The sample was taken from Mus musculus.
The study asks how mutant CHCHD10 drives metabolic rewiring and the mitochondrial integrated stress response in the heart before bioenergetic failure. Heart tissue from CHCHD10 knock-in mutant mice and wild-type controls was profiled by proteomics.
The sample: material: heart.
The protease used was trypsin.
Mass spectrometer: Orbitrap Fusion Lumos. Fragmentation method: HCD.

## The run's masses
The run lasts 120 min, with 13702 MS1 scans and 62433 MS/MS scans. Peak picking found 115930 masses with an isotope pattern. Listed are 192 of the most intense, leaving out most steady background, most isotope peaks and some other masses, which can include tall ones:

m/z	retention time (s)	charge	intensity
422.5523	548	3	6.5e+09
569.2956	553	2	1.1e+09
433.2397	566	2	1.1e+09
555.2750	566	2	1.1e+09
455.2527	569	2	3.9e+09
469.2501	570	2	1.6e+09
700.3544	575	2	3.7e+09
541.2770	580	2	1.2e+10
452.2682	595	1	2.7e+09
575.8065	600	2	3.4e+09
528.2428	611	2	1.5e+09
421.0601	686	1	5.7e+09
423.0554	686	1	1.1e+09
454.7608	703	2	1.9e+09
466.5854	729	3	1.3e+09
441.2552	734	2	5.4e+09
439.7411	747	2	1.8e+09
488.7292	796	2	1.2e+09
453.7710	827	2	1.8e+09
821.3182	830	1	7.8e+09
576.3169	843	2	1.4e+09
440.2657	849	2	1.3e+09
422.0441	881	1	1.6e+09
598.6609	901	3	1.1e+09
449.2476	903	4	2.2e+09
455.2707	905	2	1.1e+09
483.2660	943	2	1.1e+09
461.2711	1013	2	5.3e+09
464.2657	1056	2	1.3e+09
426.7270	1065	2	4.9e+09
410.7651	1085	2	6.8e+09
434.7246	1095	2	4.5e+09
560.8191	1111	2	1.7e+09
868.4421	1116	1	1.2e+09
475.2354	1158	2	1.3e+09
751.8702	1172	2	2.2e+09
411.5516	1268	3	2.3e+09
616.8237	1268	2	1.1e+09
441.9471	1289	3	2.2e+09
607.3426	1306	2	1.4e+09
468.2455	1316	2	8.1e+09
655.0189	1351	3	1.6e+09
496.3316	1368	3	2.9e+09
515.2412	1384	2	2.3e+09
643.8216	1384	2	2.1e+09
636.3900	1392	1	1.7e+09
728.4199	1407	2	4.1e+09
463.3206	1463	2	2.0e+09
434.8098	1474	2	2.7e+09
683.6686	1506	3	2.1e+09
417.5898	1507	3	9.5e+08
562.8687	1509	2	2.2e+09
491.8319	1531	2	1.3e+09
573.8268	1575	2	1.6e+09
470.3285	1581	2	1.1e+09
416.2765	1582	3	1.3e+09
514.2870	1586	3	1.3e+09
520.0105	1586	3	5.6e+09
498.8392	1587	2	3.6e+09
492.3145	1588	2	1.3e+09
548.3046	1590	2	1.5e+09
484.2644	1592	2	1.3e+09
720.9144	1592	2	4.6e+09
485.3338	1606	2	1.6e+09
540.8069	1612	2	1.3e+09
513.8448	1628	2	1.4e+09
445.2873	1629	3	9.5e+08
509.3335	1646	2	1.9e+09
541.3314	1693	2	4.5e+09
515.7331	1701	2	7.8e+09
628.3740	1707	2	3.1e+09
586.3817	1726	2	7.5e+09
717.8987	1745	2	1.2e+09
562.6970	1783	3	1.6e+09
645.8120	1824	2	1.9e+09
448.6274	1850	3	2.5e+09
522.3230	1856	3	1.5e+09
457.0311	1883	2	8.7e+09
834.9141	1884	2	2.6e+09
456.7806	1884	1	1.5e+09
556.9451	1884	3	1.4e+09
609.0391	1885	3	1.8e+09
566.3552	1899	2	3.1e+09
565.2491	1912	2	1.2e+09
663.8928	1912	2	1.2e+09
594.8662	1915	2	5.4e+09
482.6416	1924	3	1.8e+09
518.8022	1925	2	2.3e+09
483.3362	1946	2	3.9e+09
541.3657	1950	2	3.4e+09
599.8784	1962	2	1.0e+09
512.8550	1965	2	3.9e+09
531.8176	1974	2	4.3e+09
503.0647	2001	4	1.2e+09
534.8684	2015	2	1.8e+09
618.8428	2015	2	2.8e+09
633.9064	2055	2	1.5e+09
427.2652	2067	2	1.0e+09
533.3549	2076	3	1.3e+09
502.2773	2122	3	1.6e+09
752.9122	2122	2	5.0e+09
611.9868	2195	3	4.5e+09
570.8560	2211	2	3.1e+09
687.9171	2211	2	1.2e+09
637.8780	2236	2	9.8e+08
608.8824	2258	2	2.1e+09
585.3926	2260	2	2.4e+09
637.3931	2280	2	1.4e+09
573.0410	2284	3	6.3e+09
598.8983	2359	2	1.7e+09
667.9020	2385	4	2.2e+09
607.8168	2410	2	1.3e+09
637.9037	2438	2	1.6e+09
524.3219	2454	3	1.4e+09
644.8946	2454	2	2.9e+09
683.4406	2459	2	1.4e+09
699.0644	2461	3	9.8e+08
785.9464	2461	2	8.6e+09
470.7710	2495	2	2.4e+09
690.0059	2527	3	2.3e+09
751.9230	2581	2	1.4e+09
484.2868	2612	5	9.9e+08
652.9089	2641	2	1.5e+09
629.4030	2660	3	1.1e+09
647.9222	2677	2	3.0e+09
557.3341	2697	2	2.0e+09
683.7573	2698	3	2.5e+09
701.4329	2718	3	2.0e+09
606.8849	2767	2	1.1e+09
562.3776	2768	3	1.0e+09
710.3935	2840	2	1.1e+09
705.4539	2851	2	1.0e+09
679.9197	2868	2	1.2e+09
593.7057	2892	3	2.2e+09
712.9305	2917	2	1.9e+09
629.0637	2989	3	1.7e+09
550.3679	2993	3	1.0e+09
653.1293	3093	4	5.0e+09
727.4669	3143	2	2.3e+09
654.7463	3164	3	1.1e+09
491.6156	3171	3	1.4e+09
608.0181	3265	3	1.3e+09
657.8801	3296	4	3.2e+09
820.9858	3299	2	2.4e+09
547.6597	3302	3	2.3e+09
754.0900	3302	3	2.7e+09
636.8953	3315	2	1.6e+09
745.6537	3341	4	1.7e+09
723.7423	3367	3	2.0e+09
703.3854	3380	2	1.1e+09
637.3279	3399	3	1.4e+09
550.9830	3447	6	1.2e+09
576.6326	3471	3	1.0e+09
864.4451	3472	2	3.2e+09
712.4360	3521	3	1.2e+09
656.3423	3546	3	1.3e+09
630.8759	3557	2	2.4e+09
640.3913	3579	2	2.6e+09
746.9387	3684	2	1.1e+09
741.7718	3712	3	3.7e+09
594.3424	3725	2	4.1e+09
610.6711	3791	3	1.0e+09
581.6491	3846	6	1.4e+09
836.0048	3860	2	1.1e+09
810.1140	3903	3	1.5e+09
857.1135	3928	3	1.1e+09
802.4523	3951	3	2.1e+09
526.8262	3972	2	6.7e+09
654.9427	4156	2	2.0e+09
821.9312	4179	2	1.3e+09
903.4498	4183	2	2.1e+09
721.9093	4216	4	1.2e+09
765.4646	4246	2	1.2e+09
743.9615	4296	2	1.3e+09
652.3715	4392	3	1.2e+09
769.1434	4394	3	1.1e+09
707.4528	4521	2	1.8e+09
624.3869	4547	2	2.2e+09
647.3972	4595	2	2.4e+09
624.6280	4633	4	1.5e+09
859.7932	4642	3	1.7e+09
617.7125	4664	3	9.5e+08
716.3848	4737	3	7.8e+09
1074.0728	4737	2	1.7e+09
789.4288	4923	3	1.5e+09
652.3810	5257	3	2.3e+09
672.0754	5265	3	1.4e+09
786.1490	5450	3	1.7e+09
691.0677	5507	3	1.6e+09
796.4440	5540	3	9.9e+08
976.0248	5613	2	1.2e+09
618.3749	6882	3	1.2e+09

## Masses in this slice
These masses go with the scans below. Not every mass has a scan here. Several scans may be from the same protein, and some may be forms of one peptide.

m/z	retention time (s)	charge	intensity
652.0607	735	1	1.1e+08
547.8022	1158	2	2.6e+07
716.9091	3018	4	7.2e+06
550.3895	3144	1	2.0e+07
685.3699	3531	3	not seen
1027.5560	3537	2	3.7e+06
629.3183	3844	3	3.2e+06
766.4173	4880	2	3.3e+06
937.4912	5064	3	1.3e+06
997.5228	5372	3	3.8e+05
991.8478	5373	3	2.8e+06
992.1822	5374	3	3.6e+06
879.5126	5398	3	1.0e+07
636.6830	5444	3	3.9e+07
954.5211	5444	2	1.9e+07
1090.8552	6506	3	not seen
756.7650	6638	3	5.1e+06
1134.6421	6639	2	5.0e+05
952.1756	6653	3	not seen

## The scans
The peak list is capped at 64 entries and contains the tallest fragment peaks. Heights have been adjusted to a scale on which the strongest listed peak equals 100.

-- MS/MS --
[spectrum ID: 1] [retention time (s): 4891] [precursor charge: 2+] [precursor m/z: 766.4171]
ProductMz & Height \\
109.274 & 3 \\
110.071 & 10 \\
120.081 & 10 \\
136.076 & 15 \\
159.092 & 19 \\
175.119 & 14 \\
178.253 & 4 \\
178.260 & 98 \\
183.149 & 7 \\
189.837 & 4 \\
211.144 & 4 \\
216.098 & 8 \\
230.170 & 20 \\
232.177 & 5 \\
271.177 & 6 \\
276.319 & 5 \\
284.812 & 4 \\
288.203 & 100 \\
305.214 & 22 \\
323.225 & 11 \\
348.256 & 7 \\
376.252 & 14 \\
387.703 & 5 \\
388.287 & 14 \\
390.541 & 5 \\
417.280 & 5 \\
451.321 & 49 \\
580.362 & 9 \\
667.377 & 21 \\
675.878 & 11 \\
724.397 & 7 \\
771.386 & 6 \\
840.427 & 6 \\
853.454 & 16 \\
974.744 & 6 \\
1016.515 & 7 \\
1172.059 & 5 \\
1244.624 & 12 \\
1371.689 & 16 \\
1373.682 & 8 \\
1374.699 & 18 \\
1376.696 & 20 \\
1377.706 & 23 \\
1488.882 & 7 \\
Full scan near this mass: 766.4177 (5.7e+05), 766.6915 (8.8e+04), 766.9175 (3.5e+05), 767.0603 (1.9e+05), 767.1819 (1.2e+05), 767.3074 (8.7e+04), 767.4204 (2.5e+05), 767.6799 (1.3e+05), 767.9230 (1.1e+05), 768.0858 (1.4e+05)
Ion assignments:
- 175.119: y1
- 288.203: y2
- 376.252: b1
- 667.377: b3
- 853.454: b4
- 1016.515: b5
- 1244.624: b7
- 271.177: y2-17
- 348.256: a1
- 136.076: immonium Y
- 159.092: immonium W
- 305.214: whole tag
Ranking:
* [+304.2071]-AYQWYLDLR - 99%

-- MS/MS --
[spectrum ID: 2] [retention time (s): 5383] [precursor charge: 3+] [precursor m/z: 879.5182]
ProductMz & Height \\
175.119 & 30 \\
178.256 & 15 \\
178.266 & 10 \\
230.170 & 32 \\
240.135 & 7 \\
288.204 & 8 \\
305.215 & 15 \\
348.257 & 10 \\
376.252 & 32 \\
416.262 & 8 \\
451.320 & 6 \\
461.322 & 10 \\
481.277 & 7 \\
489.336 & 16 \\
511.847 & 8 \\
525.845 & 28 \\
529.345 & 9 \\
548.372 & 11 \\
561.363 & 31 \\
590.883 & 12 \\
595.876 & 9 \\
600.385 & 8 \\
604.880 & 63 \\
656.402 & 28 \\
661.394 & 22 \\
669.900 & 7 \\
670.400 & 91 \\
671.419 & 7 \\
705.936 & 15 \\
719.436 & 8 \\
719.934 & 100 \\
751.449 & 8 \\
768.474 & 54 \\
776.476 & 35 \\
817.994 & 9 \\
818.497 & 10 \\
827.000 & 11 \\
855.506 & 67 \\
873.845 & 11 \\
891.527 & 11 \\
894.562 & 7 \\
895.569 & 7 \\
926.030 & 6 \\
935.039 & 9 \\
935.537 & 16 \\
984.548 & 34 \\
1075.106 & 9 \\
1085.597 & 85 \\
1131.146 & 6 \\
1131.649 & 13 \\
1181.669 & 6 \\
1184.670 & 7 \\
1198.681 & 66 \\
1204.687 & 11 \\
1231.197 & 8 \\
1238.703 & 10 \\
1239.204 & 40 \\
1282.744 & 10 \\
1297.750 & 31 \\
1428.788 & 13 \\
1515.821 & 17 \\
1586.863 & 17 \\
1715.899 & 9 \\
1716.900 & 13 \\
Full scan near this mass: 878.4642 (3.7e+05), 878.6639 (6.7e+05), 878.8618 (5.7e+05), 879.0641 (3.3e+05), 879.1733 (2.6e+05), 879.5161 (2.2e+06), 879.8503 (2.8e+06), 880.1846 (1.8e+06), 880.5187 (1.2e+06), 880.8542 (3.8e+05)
Ion assignments:
- 175.119: y1
- 288.204: y2
- 416.262: y3
- 529.345: y4
- 600.385: y5
- 671.419: y6
- 768.474: y7
- 855.506: y8
- 984.548: y9
- 1085.597: y10
- 1198.681: y11
- 1297.750: y12
- 1428.788: y13
- 1515.821: y14
- 1586.863: y15
- 1715.899: y16
- 1131.146: y18^2
- 376.252: b1
- 489.336: b2
- 461.322: b3^2
- 525.845: b4^2
- 561.363: b5^2
- 604.880: b6^2
- 670.400: b7^2
- 719.934: b8^2
- 776.476: b9^2
- 827.000: b10^2
- 891.527: b11^2
- 935.039: b12^2
- 751.449: y7-17
- 595.876: b6-18^2
- 661.394: b7-18^2
- 817.994: b10-18^2
- 926.030: b12-18^2
- 348.257: a1
- 873.845: precursor-17^3
- 240.135: int(PAA)
- 481.277: int(PAALQ)
- 305.215: whole tag
- 818.497: b10-18^2+i
- 935.537: b12^2+i
- 1131.649: y18^2+i
- 1716.900: y16+i
Ranking:
* [+304.2071]-ALK[+304.2071]EASMVITESPAALQLR - 99%

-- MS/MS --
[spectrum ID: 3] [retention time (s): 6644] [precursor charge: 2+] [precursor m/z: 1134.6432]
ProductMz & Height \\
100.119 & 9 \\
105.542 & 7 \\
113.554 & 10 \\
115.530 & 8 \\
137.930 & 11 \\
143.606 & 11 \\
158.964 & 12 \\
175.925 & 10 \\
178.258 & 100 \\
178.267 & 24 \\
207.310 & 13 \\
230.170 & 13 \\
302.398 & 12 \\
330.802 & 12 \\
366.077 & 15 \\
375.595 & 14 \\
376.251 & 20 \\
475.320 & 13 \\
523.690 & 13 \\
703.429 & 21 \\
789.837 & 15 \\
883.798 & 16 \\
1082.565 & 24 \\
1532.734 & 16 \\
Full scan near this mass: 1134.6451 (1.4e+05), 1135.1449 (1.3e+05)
Ion assignments:
- 376.251: b1
- 475.320: b2
- 703.429: b4
- 1082.565: b7
Ranking:
* [+304.2071]-AVLDSYEYFAVLAAK[+304.2071] - 90%

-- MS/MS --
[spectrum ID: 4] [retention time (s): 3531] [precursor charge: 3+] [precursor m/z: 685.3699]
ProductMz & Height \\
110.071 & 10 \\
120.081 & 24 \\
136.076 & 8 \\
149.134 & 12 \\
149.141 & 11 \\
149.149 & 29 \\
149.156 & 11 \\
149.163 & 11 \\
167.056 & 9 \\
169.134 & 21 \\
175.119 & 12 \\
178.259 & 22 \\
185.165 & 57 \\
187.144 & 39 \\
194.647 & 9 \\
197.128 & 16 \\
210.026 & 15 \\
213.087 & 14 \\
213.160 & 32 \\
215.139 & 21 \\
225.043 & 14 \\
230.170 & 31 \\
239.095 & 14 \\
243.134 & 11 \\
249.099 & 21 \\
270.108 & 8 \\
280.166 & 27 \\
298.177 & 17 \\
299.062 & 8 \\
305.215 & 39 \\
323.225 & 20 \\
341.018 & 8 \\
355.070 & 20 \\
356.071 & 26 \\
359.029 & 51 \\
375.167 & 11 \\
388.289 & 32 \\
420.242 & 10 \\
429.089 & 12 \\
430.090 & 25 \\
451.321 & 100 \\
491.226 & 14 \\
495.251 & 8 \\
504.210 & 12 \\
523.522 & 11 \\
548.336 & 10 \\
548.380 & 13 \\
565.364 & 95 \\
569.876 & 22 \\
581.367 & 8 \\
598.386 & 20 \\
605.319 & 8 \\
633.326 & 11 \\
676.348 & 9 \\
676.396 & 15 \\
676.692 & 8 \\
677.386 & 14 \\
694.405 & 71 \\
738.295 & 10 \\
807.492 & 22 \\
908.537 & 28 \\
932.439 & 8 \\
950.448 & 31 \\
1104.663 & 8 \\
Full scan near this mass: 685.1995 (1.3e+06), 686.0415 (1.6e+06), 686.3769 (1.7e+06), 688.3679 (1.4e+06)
Ion assignments:
- 451.321: y1
- 565.364: y2
- 694.405: y3
- 807.492: y4
- 908.537: y5
- 1104.663: y7
- 213.160: b2
- 633.326: b6
- 950.448: b9
- 548.336: y2-17
- 676.396: y3-18
- 677.386: y3-17
- 932.439: b9-18
- 185.165: a2
- 280.166: int(PVT-18)
- 298.177: int(PVT)
- 120.081: immonium F
- 305.215: whole tag
Ranking:
* LVESGFTTDPVTIENK[+304.2071] - 99%

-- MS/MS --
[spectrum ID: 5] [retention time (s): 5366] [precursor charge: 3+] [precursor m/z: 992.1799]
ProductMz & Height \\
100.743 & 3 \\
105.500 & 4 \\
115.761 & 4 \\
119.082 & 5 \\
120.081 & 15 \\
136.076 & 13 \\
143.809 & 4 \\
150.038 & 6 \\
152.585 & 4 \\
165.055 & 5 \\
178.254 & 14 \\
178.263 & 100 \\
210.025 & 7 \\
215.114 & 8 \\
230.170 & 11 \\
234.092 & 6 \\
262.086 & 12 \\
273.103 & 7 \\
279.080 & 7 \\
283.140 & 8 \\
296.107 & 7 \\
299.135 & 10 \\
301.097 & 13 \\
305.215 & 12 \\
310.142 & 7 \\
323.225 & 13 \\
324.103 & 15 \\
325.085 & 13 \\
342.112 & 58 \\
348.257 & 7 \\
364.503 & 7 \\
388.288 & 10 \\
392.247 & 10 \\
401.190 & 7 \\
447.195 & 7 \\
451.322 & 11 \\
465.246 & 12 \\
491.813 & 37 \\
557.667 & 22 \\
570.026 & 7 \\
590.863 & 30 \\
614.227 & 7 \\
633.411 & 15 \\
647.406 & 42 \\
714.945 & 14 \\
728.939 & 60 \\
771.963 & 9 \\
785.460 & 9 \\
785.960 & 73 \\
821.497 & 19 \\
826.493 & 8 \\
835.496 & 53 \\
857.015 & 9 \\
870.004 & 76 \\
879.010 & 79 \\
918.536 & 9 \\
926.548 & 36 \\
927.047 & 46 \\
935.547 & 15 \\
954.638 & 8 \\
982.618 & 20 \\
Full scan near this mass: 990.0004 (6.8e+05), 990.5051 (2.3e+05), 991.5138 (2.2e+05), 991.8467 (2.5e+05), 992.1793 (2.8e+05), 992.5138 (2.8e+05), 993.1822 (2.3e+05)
Ion assignments:
- 342.112: y2
- 392.247: b1
- 982.618: b4
- 491.813: b4^2
- 590.863: b6^2
- 647.406: b7^2
- 728.939: b8^2
- 785.960: b9^2
- 835.496: b10^2
- 879.010: b11^2
- 935.547: b12^2
- 324.103: y2-18
- 826.493: b10-18^2
- 870.004: b11-18^2
- 926.548: b12-18^2
- 234.092: int(TC[+57.0215]-28)
- 262.086: int(TC[+57.0215])
- 136.076: immonium Y
- 305.215: whole tag
- 927.047: b12-18^2+i
Ranking:
* [+304.2071]-STGK[+304.2071]PTLYNVSLIMSDTGGTC[+57.0215]Y as its M+1 isotope - 90%

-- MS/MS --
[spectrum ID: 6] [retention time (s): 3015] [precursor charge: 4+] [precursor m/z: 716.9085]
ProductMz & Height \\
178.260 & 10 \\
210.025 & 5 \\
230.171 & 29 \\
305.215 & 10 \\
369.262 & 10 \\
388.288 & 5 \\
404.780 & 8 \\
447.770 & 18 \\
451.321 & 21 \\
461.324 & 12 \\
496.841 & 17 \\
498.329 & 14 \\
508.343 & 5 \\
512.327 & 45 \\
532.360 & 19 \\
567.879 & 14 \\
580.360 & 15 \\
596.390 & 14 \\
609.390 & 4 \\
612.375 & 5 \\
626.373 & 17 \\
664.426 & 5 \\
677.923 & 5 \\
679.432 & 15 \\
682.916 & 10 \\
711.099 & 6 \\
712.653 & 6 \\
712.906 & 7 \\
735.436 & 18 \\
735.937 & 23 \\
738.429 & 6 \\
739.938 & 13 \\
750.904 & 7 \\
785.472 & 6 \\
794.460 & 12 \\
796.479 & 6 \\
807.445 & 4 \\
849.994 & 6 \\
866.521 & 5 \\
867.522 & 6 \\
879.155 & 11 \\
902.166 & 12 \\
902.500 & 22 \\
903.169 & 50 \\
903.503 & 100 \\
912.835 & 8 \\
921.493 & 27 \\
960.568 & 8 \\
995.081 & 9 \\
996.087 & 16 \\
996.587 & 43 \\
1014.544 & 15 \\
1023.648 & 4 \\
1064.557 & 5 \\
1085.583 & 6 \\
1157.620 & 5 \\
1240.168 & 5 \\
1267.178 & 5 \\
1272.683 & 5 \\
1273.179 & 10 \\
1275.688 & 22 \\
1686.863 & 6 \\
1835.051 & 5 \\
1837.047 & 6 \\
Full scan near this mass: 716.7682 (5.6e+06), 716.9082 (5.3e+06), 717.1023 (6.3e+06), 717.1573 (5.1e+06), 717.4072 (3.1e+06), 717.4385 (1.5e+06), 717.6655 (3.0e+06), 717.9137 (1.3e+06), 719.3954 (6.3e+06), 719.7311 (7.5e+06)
Ion assignments:
- 451.321: y1
- 508.343: y2
- 609.390: y3
- 738.429: y4
- 447.770: y5^2
- 750.904: y10^2
- 807.445: y11^2
- 921.493: y13^2
- 1064.557: y16^2
- 369.262: b1^2
- 1023.648: b4
- 512.327: b4^2
- 626.373: b6^2
- 682.916: b7^2
- 739.938: b8^2
- 796.479: b9^2
- 712.653: precursor-17^4
- 305.215: whole tag
- 712.906: precursor-17^4+i
Ranking:
* [+304.2071]-K[+304.2071]TGQPMINLYTDRETGK[+304.2071] - 99%
Apparently also in the isolation window: [+304.2071]-K[+304.2071]ALAAAGYDVEK[+304.2071] [z=3] - y2 580.360, y3 679.432, y4 794.460, y6 1014.544, y7 1085.583

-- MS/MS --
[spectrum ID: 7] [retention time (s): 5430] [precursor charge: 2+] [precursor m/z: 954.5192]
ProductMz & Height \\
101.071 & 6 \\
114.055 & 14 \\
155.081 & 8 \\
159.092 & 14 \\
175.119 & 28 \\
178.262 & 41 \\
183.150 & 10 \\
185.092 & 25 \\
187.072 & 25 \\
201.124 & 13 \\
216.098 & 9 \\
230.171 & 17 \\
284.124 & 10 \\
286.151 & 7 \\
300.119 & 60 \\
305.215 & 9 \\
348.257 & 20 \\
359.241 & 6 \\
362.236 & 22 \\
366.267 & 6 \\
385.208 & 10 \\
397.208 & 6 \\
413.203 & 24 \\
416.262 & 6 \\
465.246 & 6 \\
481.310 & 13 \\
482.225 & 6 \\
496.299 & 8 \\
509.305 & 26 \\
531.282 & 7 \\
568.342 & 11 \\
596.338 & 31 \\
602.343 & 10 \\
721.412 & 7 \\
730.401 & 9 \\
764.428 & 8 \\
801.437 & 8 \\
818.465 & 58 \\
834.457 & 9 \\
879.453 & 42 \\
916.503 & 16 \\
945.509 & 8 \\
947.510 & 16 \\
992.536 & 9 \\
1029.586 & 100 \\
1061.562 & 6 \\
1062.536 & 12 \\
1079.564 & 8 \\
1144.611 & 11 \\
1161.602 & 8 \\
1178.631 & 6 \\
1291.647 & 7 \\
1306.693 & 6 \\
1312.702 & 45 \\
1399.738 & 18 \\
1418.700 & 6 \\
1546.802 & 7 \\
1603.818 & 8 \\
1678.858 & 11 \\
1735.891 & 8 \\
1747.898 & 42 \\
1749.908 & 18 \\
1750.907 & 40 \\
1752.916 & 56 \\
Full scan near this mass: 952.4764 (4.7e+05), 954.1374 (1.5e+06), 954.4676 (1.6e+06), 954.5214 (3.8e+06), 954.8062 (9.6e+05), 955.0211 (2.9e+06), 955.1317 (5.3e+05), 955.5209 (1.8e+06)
Ion assignments:
- 175.119: y1
- 416.262: y3
- 602.343: y4
- 730.401: y5
- 916.503: y7
- 1029.586: y8
- 1144.611: y9
- 1312.702: y11
- 1399.738: y12
- 1546.802: y13
- 362.236: b1
- 509.305: b2
- 596.338: b3
- 764.428: b5
- 879.453: b6
- 992.536: b7
- 1079.564: b8
- 1178.631: b9
- 1306.693: b10
- 286.151: y2-17
- 1061.562: b8-18
- 481.310: a2
- 568.342: a3
- 945.509: precursor-18^2
- 185.092: int(SP)
- 187.072: int(AD)
- 201.124: int(IS)
- 284.124: int(PAD)
- 397.208: int(PADI)
- 101.071: immonium Q
- 159.092: immonium W
- 305.215: whole tag
Ranking:
* [+304.2071]-GFSPADISVQWLQR - 99%

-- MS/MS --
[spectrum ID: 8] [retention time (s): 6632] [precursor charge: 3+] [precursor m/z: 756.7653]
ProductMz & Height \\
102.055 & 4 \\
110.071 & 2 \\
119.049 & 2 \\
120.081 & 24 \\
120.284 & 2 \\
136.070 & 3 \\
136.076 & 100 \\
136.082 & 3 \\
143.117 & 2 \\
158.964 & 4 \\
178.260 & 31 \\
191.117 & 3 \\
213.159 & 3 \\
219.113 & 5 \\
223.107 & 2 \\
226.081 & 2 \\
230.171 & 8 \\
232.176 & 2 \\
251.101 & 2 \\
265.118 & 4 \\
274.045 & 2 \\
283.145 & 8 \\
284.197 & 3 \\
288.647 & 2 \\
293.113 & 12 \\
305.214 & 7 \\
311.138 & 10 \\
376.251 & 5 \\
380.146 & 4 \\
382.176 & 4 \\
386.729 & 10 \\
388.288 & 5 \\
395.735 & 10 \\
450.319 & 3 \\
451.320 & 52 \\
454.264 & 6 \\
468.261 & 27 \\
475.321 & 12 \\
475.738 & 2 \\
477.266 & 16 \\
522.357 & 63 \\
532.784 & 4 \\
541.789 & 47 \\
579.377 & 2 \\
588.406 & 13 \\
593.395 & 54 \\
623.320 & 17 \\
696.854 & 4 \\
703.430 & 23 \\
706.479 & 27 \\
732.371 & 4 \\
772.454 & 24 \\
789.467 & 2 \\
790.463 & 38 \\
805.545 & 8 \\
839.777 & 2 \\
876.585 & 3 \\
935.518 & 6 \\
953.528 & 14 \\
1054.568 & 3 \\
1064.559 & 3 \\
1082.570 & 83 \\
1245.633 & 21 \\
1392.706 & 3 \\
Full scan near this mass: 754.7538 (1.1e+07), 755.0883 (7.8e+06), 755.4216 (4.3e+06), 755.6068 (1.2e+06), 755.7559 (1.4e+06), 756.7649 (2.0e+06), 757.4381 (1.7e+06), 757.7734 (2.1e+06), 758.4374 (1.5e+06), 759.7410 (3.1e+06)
Same neutral mass as scan 3, in a different charge state and at about the same time. Recurring here: that scan's b1, b2, b4 and b7.
Ion assignments:
- 451.320: y1
- 522.357: y2
- 593.395: y3
- 706.479: y4
- 805.545: y5
- 876.585: y6
- 376.251: b1
- 475.321: b2
- 588.406: b3
- 703.430: b4
- 790.463: b5
- 953.528: b6
- 1082.570: b7
- 1245.633: b8
- 1392.706: b9
- 772.454: b5-18
- 935.518: b6-18
- 1064.559: b7-18
- 1054.568: a7
- 191.117: int(FA-28)
- 213.159: int(VL)
- 219.113: int(FA)
- 223.107: int(SY-28)
- 251.101: int(SY)
- 265.118: int(YE-28)
- 283.145: int(YF-28)
- 284.197: int(AVL)
- 293.113: int(YE)
- 311.138: int(YF)
- 380.146: int(SYE)
- 382.176: int(YFA)
- 102.055: immonium E
- 120.081: immonium F
- 136.076: immonium Y
- 305.214: whole tag
Ranking:
* [+304.2071]-AVLDSYEYFAVLAAK[+304.2071] - 99%

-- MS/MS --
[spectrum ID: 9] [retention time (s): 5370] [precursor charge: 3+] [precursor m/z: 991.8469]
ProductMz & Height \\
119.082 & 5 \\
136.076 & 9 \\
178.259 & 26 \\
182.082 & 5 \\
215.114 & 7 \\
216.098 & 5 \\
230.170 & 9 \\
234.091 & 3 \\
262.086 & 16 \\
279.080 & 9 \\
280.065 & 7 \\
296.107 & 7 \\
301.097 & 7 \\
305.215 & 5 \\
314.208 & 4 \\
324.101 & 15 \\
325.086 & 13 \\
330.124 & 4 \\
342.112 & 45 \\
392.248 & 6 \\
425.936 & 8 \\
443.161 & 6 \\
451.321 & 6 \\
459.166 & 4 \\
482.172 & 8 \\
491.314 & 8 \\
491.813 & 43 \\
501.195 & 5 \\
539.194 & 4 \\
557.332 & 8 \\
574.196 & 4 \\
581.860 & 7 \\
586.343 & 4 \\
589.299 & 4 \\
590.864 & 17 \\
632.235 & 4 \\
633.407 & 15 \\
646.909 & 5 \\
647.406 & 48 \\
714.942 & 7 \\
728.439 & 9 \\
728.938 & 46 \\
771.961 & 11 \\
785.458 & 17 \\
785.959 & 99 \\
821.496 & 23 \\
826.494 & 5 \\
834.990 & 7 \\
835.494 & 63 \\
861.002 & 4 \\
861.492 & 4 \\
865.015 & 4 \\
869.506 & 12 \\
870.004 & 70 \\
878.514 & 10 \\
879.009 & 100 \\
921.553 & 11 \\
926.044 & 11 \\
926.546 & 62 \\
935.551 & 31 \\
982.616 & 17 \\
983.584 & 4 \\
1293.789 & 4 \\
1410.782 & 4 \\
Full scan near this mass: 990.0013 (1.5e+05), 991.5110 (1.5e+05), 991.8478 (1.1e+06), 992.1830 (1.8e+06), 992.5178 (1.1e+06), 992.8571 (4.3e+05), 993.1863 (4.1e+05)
Ion assignments:
- 182.082: y1
- 342.112: y2
- 443.161: y3
- 392.248: b1
- 982.616: b4
- 491.813: b4^2
- 590.864: b6^2
- 647.406: b7^2
- 728.938: b8^2
- 785.959: b9^2
- 835.494: b10^2
- 879.009: b11^2
- 935.551: b12^2
- 324.101: y2-18
- 482.172: y4-18
- 539.194: y5-18
- 581.860: b6-18^2
- 826.494: b10-18^2
- 870.004: b11-18^2
- 926.546: b12-18^2
- 983.584: b13-17^2
- 216.098: int(TGG)
- 234.091: int(TC[+57.0215]-28)
- 262.086: int(TC[+57.0215])
- 314.208: int(SLI)
- 589.299: int(PTLYN)
- 136.076: immonium Y
- 305.215: whole tag
Ranking:
* [+304.2071]-STGK[+304.2071]PTLYNVSLIMSDTGGTC[+57.0215]Y - 99%

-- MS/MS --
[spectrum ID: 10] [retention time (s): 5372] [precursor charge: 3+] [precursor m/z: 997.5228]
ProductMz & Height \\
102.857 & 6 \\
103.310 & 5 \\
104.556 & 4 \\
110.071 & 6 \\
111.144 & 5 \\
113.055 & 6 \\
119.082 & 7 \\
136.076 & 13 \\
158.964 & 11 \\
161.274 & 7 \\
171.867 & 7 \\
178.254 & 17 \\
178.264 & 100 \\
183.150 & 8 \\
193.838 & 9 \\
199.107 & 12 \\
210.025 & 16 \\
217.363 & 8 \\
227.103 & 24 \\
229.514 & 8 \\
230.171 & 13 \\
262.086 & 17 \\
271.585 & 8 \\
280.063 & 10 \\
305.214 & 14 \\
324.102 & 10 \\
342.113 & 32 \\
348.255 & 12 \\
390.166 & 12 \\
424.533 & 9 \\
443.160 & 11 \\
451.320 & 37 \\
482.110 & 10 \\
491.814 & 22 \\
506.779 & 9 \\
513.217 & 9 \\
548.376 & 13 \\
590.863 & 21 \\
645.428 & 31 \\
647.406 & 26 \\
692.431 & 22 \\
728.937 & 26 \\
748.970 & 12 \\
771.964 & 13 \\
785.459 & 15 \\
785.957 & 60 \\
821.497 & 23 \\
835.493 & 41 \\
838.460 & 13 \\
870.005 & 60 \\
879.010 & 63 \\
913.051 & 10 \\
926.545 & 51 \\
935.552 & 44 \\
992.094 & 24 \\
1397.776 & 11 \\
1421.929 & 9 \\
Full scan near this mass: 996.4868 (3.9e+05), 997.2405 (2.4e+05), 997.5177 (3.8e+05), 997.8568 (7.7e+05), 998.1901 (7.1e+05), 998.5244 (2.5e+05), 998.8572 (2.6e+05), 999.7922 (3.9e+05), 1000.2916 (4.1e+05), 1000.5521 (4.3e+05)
Ion assignments:
- 342.113: y2
- 443.160: y3
- 491.814: b4^2
- 590.863: b6^2
- 647.406: b7^2
- 728.937: b8^2
- 785.957: b9^2
- 835.493: b10^2
- 879.010: b11^2
- 935.552: b12^2
- 992.094: b13^2
- 324.102: y2-18
- 870.005: b11-18^2
- 926.545: b12-18^2
- 199.107: int(PT)
- 262.086: int(TC[+57.0215])
- 136.076: immonium Y
- 305.214: whole tag
Ranking:
* [+304.2071]-STGK[+304.2071]PTLYNVSLIM[+15.9949]SDTGGTC[+57.0215]Y as its M+1 isotope - 90%

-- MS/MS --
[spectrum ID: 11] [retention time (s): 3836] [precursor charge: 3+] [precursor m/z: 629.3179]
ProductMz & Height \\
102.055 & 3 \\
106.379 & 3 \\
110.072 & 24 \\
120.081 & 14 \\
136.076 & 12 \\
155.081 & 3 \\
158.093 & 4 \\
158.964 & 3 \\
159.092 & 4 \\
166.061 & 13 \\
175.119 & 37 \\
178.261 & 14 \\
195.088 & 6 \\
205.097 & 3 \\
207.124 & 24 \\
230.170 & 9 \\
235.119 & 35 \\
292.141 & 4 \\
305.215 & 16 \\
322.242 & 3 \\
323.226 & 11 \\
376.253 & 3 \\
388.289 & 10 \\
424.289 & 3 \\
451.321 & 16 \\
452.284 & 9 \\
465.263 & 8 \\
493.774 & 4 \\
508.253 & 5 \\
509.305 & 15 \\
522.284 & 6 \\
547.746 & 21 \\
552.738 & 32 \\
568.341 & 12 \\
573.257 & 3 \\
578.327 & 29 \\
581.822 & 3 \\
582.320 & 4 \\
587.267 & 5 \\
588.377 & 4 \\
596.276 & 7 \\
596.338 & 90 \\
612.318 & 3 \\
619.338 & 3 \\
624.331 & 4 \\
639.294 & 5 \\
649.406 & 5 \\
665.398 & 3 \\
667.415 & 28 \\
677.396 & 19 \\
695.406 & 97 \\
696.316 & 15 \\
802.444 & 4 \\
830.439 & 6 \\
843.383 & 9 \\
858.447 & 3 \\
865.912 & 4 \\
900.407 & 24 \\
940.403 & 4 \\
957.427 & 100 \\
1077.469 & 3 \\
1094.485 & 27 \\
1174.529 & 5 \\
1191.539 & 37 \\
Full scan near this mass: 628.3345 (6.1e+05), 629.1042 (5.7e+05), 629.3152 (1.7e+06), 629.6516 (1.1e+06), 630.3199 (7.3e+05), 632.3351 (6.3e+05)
Ion assignments:
- 175.119: y1
- 508.253: y4
- 639.294: y5
- 696.316: y6
- 843.383: y7
- 900.407: y8
- 957.427: y9
- 1094.485: y10
- 547.746: y10^2
- 1191.539: y11
- 596.276: y11^2
- 452.284: b1
- 509.305: b2
- 596.338: b3
- 695.406: b4
- 465.263: b6^2
- 493.774: b7^2
- 522.284: b8^2
- 624.331: b10^2
- 158.093: y1-17
- 940.403: y9-17
- 1077.469: y10-17
- 587.267: y11-18^2
- 578.327: b3-18
- 677.396: b4-18
- 424.289: a1
- 568.341: a3
- 667.415: a4
- 195.088: int(HG)
- 205.097: int(GF)
- 207.124: int(PH-28)
- 235.119: int(PH)
- 292.141: int(PHG)
- 102.055: immonium E
- 110.072: immonium H
- 120.081: immonium F
- 305.215: whole tag
Ranking:
* [+304.2071]-FGSVPHGGFGMGFER - 99%

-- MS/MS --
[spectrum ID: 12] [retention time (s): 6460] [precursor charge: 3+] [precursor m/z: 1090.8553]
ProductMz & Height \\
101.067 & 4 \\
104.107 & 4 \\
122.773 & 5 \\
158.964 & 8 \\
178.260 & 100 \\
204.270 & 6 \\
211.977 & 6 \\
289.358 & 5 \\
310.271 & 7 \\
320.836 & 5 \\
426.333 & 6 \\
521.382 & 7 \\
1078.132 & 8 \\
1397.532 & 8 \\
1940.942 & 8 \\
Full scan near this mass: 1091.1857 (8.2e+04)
Ion assignments: nothing assigned
Ranking: not identified

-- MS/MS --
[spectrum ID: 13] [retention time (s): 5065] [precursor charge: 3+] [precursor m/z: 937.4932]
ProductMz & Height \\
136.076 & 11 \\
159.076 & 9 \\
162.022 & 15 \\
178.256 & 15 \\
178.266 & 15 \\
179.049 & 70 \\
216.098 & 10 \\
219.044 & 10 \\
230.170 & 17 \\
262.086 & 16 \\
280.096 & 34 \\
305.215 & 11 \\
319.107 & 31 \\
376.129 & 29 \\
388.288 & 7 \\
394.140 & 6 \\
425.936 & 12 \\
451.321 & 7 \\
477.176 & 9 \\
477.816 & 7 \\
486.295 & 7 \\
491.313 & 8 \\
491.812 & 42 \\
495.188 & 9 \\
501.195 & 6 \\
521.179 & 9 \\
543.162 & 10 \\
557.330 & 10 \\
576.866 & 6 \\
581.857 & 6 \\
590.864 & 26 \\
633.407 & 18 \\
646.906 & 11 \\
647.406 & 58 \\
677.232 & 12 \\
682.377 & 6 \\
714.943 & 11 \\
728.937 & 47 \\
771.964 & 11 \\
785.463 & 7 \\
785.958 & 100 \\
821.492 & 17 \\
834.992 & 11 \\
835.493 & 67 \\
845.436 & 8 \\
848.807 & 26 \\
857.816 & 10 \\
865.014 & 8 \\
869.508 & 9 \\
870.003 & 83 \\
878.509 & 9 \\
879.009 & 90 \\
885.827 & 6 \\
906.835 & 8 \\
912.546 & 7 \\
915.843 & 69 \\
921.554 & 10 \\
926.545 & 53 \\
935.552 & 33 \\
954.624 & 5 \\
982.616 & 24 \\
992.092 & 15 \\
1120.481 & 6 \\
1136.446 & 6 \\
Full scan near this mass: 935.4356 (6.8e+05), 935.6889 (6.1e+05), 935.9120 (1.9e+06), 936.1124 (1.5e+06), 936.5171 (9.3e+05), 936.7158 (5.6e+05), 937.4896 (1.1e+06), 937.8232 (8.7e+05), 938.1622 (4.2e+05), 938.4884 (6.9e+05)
Against scan 9, the neutral mass is about 163.06 Da lighter. The peaks in common include that scan's b4^2, b6^2, b7^2, b8^2, b9^2, b10^2, b11^2 and b12^2. Shifted by that mass: that scan's y2 to 179.049 (y1 here), y3 to 280.096 (y2 here).
Ion assignments:
- 179.049: y1
- 280.096: y2
- 394.140: y4
- 495.188: y5
- 982.616: b4
- 491.812: b4^2
- 590.864: b6^2
- 647.406: b7^2
- 728.937: b8^2
- 785.958: b9^2
- 835.493: b10^2
- 879.009: b11^2
- 935.552: b12^2
- 992.092: b13^2
- 262.086: y2-18
- 319.107: y3-18
- 376.129: y4-18
- 477.176: y5-18
- 581.857: b6-18^2
- 870.003: b11-18^2
- 926.545: b12-18^2
- 954.624: a4
- 159.076: int(TG)
- 216.098: int(TGG)
- 136.076: immonium Y
- 305.215: whole tag
Ranking:
* [+304.2071]-STGK[+304.2071]PTLYNVSLIMSDTGGTC[+57.0215] - 99%

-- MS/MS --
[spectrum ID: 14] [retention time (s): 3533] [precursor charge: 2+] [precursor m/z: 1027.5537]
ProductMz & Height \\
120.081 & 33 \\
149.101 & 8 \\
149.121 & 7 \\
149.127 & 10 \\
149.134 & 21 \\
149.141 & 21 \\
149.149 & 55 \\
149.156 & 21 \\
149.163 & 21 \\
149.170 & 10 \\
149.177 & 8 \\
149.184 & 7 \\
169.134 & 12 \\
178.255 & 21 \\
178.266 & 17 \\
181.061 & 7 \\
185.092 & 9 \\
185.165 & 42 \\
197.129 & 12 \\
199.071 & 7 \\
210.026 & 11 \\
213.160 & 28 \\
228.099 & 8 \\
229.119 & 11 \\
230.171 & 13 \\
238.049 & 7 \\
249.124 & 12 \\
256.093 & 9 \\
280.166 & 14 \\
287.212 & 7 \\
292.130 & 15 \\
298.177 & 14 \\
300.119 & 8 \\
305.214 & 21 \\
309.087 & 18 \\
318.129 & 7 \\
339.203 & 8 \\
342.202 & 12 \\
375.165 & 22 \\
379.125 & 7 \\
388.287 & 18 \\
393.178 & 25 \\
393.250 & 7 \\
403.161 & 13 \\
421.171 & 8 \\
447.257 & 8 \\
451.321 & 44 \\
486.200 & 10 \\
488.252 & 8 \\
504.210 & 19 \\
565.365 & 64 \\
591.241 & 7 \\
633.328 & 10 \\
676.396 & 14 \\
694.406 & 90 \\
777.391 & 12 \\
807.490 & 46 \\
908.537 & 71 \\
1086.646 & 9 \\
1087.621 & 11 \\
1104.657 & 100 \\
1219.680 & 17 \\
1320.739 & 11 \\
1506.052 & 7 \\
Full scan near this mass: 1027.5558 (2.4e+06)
The same neutral mass as scan 4, at another charge and at about the same time. Recurring here: scan 4's b2, b6, y1, y2, y3, y4, y5 and y7.
Ion assignments:
- 451.321: y1
- 565.365: y2
- 694.406: y3
- 807.490: y4
- 908.537: y5
- 1104.657: y7
- 1219.680: y8
- 1320.739: y9
- 213.160: b2
- 342.202: b3
- 633.328: b6
- 676.396: y3-18
- 1086.646: y7-18
- 185.165: a2
- 169.134: int(PV-28)
- 197.129: int(PV)
- 229.119: int(VE)
- 249.124: int(FT)
- 280.166: int(PVT-18)
- 292.130: int(SGF)
- 298.177: int(PVT)
- 300.119: int(TTD-18)
- 318.129: int(TTD)
- 393.178: int(SGFT)
- 421.171: int(ESGF)
- 120.081: immonium F
- 305.214: whole tag
Ranking:
* LVESGFTTDPVTIENK[+304.2071] - 99%

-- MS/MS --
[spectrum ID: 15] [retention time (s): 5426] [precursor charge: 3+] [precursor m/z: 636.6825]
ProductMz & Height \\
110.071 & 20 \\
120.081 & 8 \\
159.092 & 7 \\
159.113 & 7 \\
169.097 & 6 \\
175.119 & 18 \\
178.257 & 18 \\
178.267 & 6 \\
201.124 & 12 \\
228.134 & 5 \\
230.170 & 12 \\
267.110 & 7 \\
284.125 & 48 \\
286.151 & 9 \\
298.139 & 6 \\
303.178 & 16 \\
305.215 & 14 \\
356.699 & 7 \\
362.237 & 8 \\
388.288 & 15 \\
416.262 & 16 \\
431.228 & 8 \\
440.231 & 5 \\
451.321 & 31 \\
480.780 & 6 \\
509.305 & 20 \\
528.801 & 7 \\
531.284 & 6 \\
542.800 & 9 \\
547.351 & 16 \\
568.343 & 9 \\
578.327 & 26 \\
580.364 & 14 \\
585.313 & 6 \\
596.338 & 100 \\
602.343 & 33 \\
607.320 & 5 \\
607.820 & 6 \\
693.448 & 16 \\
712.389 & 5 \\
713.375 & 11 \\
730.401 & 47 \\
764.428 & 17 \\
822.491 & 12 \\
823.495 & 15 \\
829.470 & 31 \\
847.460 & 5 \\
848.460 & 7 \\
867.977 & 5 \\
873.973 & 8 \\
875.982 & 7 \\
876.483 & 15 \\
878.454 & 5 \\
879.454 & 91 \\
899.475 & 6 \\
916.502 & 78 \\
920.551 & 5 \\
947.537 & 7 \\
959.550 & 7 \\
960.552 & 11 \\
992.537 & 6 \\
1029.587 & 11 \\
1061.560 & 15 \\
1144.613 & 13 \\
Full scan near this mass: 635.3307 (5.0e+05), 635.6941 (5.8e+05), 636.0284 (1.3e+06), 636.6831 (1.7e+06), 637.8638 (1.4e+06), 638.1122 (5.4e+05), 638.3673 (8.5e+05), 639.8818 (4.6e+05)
Same neutral mass as scan 7, at another charge and at about the same time. The peaks in common include scan 7's b7, y1, y3, y4, y5, y7, y8 and y9.
Ion assignments:
- 175.119: y1
- 303.178: y2
- 416.262: y3
- 602.343: y4
- 730.401: y5
- 829.470: y6
- 916.502: y7
- 1029.587: y8
- 1144.613: y9
- 362.237: b1
- 509.305: b2
- 596.338: b3
- 764.428: b5
- 879.454: b6
- 992.537: b7
- 286.151: y2-17
- 585.313: y4-17
- 713.375: y5-17
- 899.475: y7-17
- 578.327: b3-18
- 1061.560: b8-18
- 568.343: a3
- 169.097: int(PA)
- 201.124: int(IS)
- 228.134: int(VQ)
- 284.125: int(PAD)
- 120.081: immonium F
- 159.092: immonium W
- 305.215: whole tag
Ranking:
* [+304.2071]-GFSPADISVQWLQR - 99%

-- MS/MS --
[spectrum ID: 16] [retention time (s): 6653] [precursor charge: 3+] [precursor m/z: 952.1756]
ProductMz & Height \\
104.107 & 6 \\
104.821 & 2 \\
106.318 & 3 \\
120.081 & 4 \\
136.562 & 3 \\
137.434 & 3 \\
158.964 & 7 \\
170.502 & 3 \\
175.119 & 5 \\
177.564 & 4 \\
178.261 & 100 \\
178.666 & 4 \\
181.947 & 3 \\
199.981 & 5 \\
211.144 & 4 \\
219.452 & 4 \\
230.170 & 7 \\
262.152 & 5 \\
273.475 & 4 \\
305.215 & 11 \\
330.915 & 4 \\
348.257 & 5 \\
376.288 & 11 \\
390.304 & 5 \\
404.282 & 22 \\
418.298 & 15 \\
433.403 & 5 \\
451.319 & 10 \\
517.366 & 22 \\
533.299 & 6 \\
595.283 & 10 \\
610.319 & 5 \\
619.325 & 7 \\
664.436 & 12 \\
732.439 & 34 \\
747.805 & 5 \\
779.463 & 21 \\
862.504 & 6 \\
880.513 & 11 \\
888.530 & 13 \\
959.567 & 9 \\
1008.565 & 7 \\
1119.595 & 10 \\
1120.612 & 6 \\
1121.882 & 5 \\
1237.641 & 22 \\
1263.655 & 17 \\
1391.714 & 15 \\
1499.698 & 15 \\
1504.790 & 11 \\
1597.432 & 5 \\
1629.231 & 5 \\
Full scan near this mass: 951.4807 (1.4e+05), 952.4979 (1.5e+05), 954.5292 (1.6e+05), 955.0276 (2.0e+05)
Ion assignments:
- 175.119: y1
- 262.152: y2
- 732.439: y6
- 888.530: y8
- 959.567: y9
- 1119.595: y10
- 1263.655: y12
- 1391.714: y14
- 1504.790: y15
- 418.298: b1
- 517.366: b2
- 664.436: b3
- 779.463: b4
- 880.513: b5
- 1008.565: b6
- 1237.641: b9
- 862.504: b5-18
- 390.304: a1
- 211.144: int(PI)
- 120.081: immonium F
- 305.215: whole tag
Ranking:
* [+304.2071]-IVFDTQGDGILGAGSC[+57.0215]AGVPILFSR - 99%

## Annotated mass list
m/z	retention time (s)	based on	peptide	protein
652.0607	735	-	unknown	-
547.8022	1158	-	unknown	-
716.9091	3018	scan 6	[+304.2071]-K[+304.2071]TGQPMINLYTDRETGK[+304.2071]	Fus
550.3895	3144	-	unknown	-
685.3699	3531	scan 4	LVESGFTTDPVTIENK[+304.2071]	Ighm
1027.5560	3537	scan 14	LVESGFTTDPVTIENK[+304.2071]	Ighm
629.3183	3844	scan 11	[+304.2071]-FGSVPHGGFGMGFER	Nars2
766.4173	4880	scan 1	[+304.2071]-AYQWYLDLR	Nars2
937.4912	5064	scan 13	[+304.2071]-STGK[+304.2071]PTLYNVSLIMSDTGGTC[+57.0215]	Ighm
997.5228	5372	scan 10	[+304.2071]-STGK[+304.2071]PTLYNVSLIM[+15.9949]SDTGGTC[+57.0215]Y as its M+1 isotope	Ighm
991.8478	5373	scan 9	[+304.2071]-STGK[+304.2071]PTLYNVSLIMSDTGGTC[+57.0215]Y	Ighm
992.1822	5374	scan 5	[+304.2071]-STGK[+304.2071]PTLYNVSLIMSDTGGTC[+57.0215]Y as its M+1 isotope	Ighm
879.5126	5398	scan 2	[+304.2071]-ALK[+304.2071]EASMVITESPAALQLR	Stom
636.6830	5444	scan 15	[+304.2071]-GFSPADISVQWLQR	Ighm
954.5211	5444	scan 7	[+304.2071]-GFSPADISVQWLQR	Ighm
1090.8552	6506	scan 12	unknown	-
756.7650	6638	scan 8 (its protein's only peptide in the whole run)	[+304.2071]-AVLDSYEYFAVLAAK[+304.2071]	Mrps10 (rests on one peptide)
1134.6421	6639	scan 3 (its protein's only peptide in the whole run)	[+304.2071]-AVLDSYEYFAVLAAK[+304.2071]	Mrps10 (rests on one peptide)
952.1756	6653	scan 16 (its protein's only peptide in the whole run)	[+304.2071]-IVFDTQGDGILGAGSC[+57.0215]AGVPILFSR	Nup133 (rests on one peptide)

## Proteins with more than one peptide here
- Scans 1 and 11: 2 peptides of Asparaginyl-tRNA synthetase (Nars2, Q8BGV0). These scans cover residues 427-435 and 437-451 of its 477 residues.
- Scans 4, 5, 7, 9, 10, 13, 14 and 15: 4 peptides of Immunoglobulin heavy constant mu (Ighm, P01872). These scans cover residues 155-170, 356-369 and 433-454 of its 454 residues.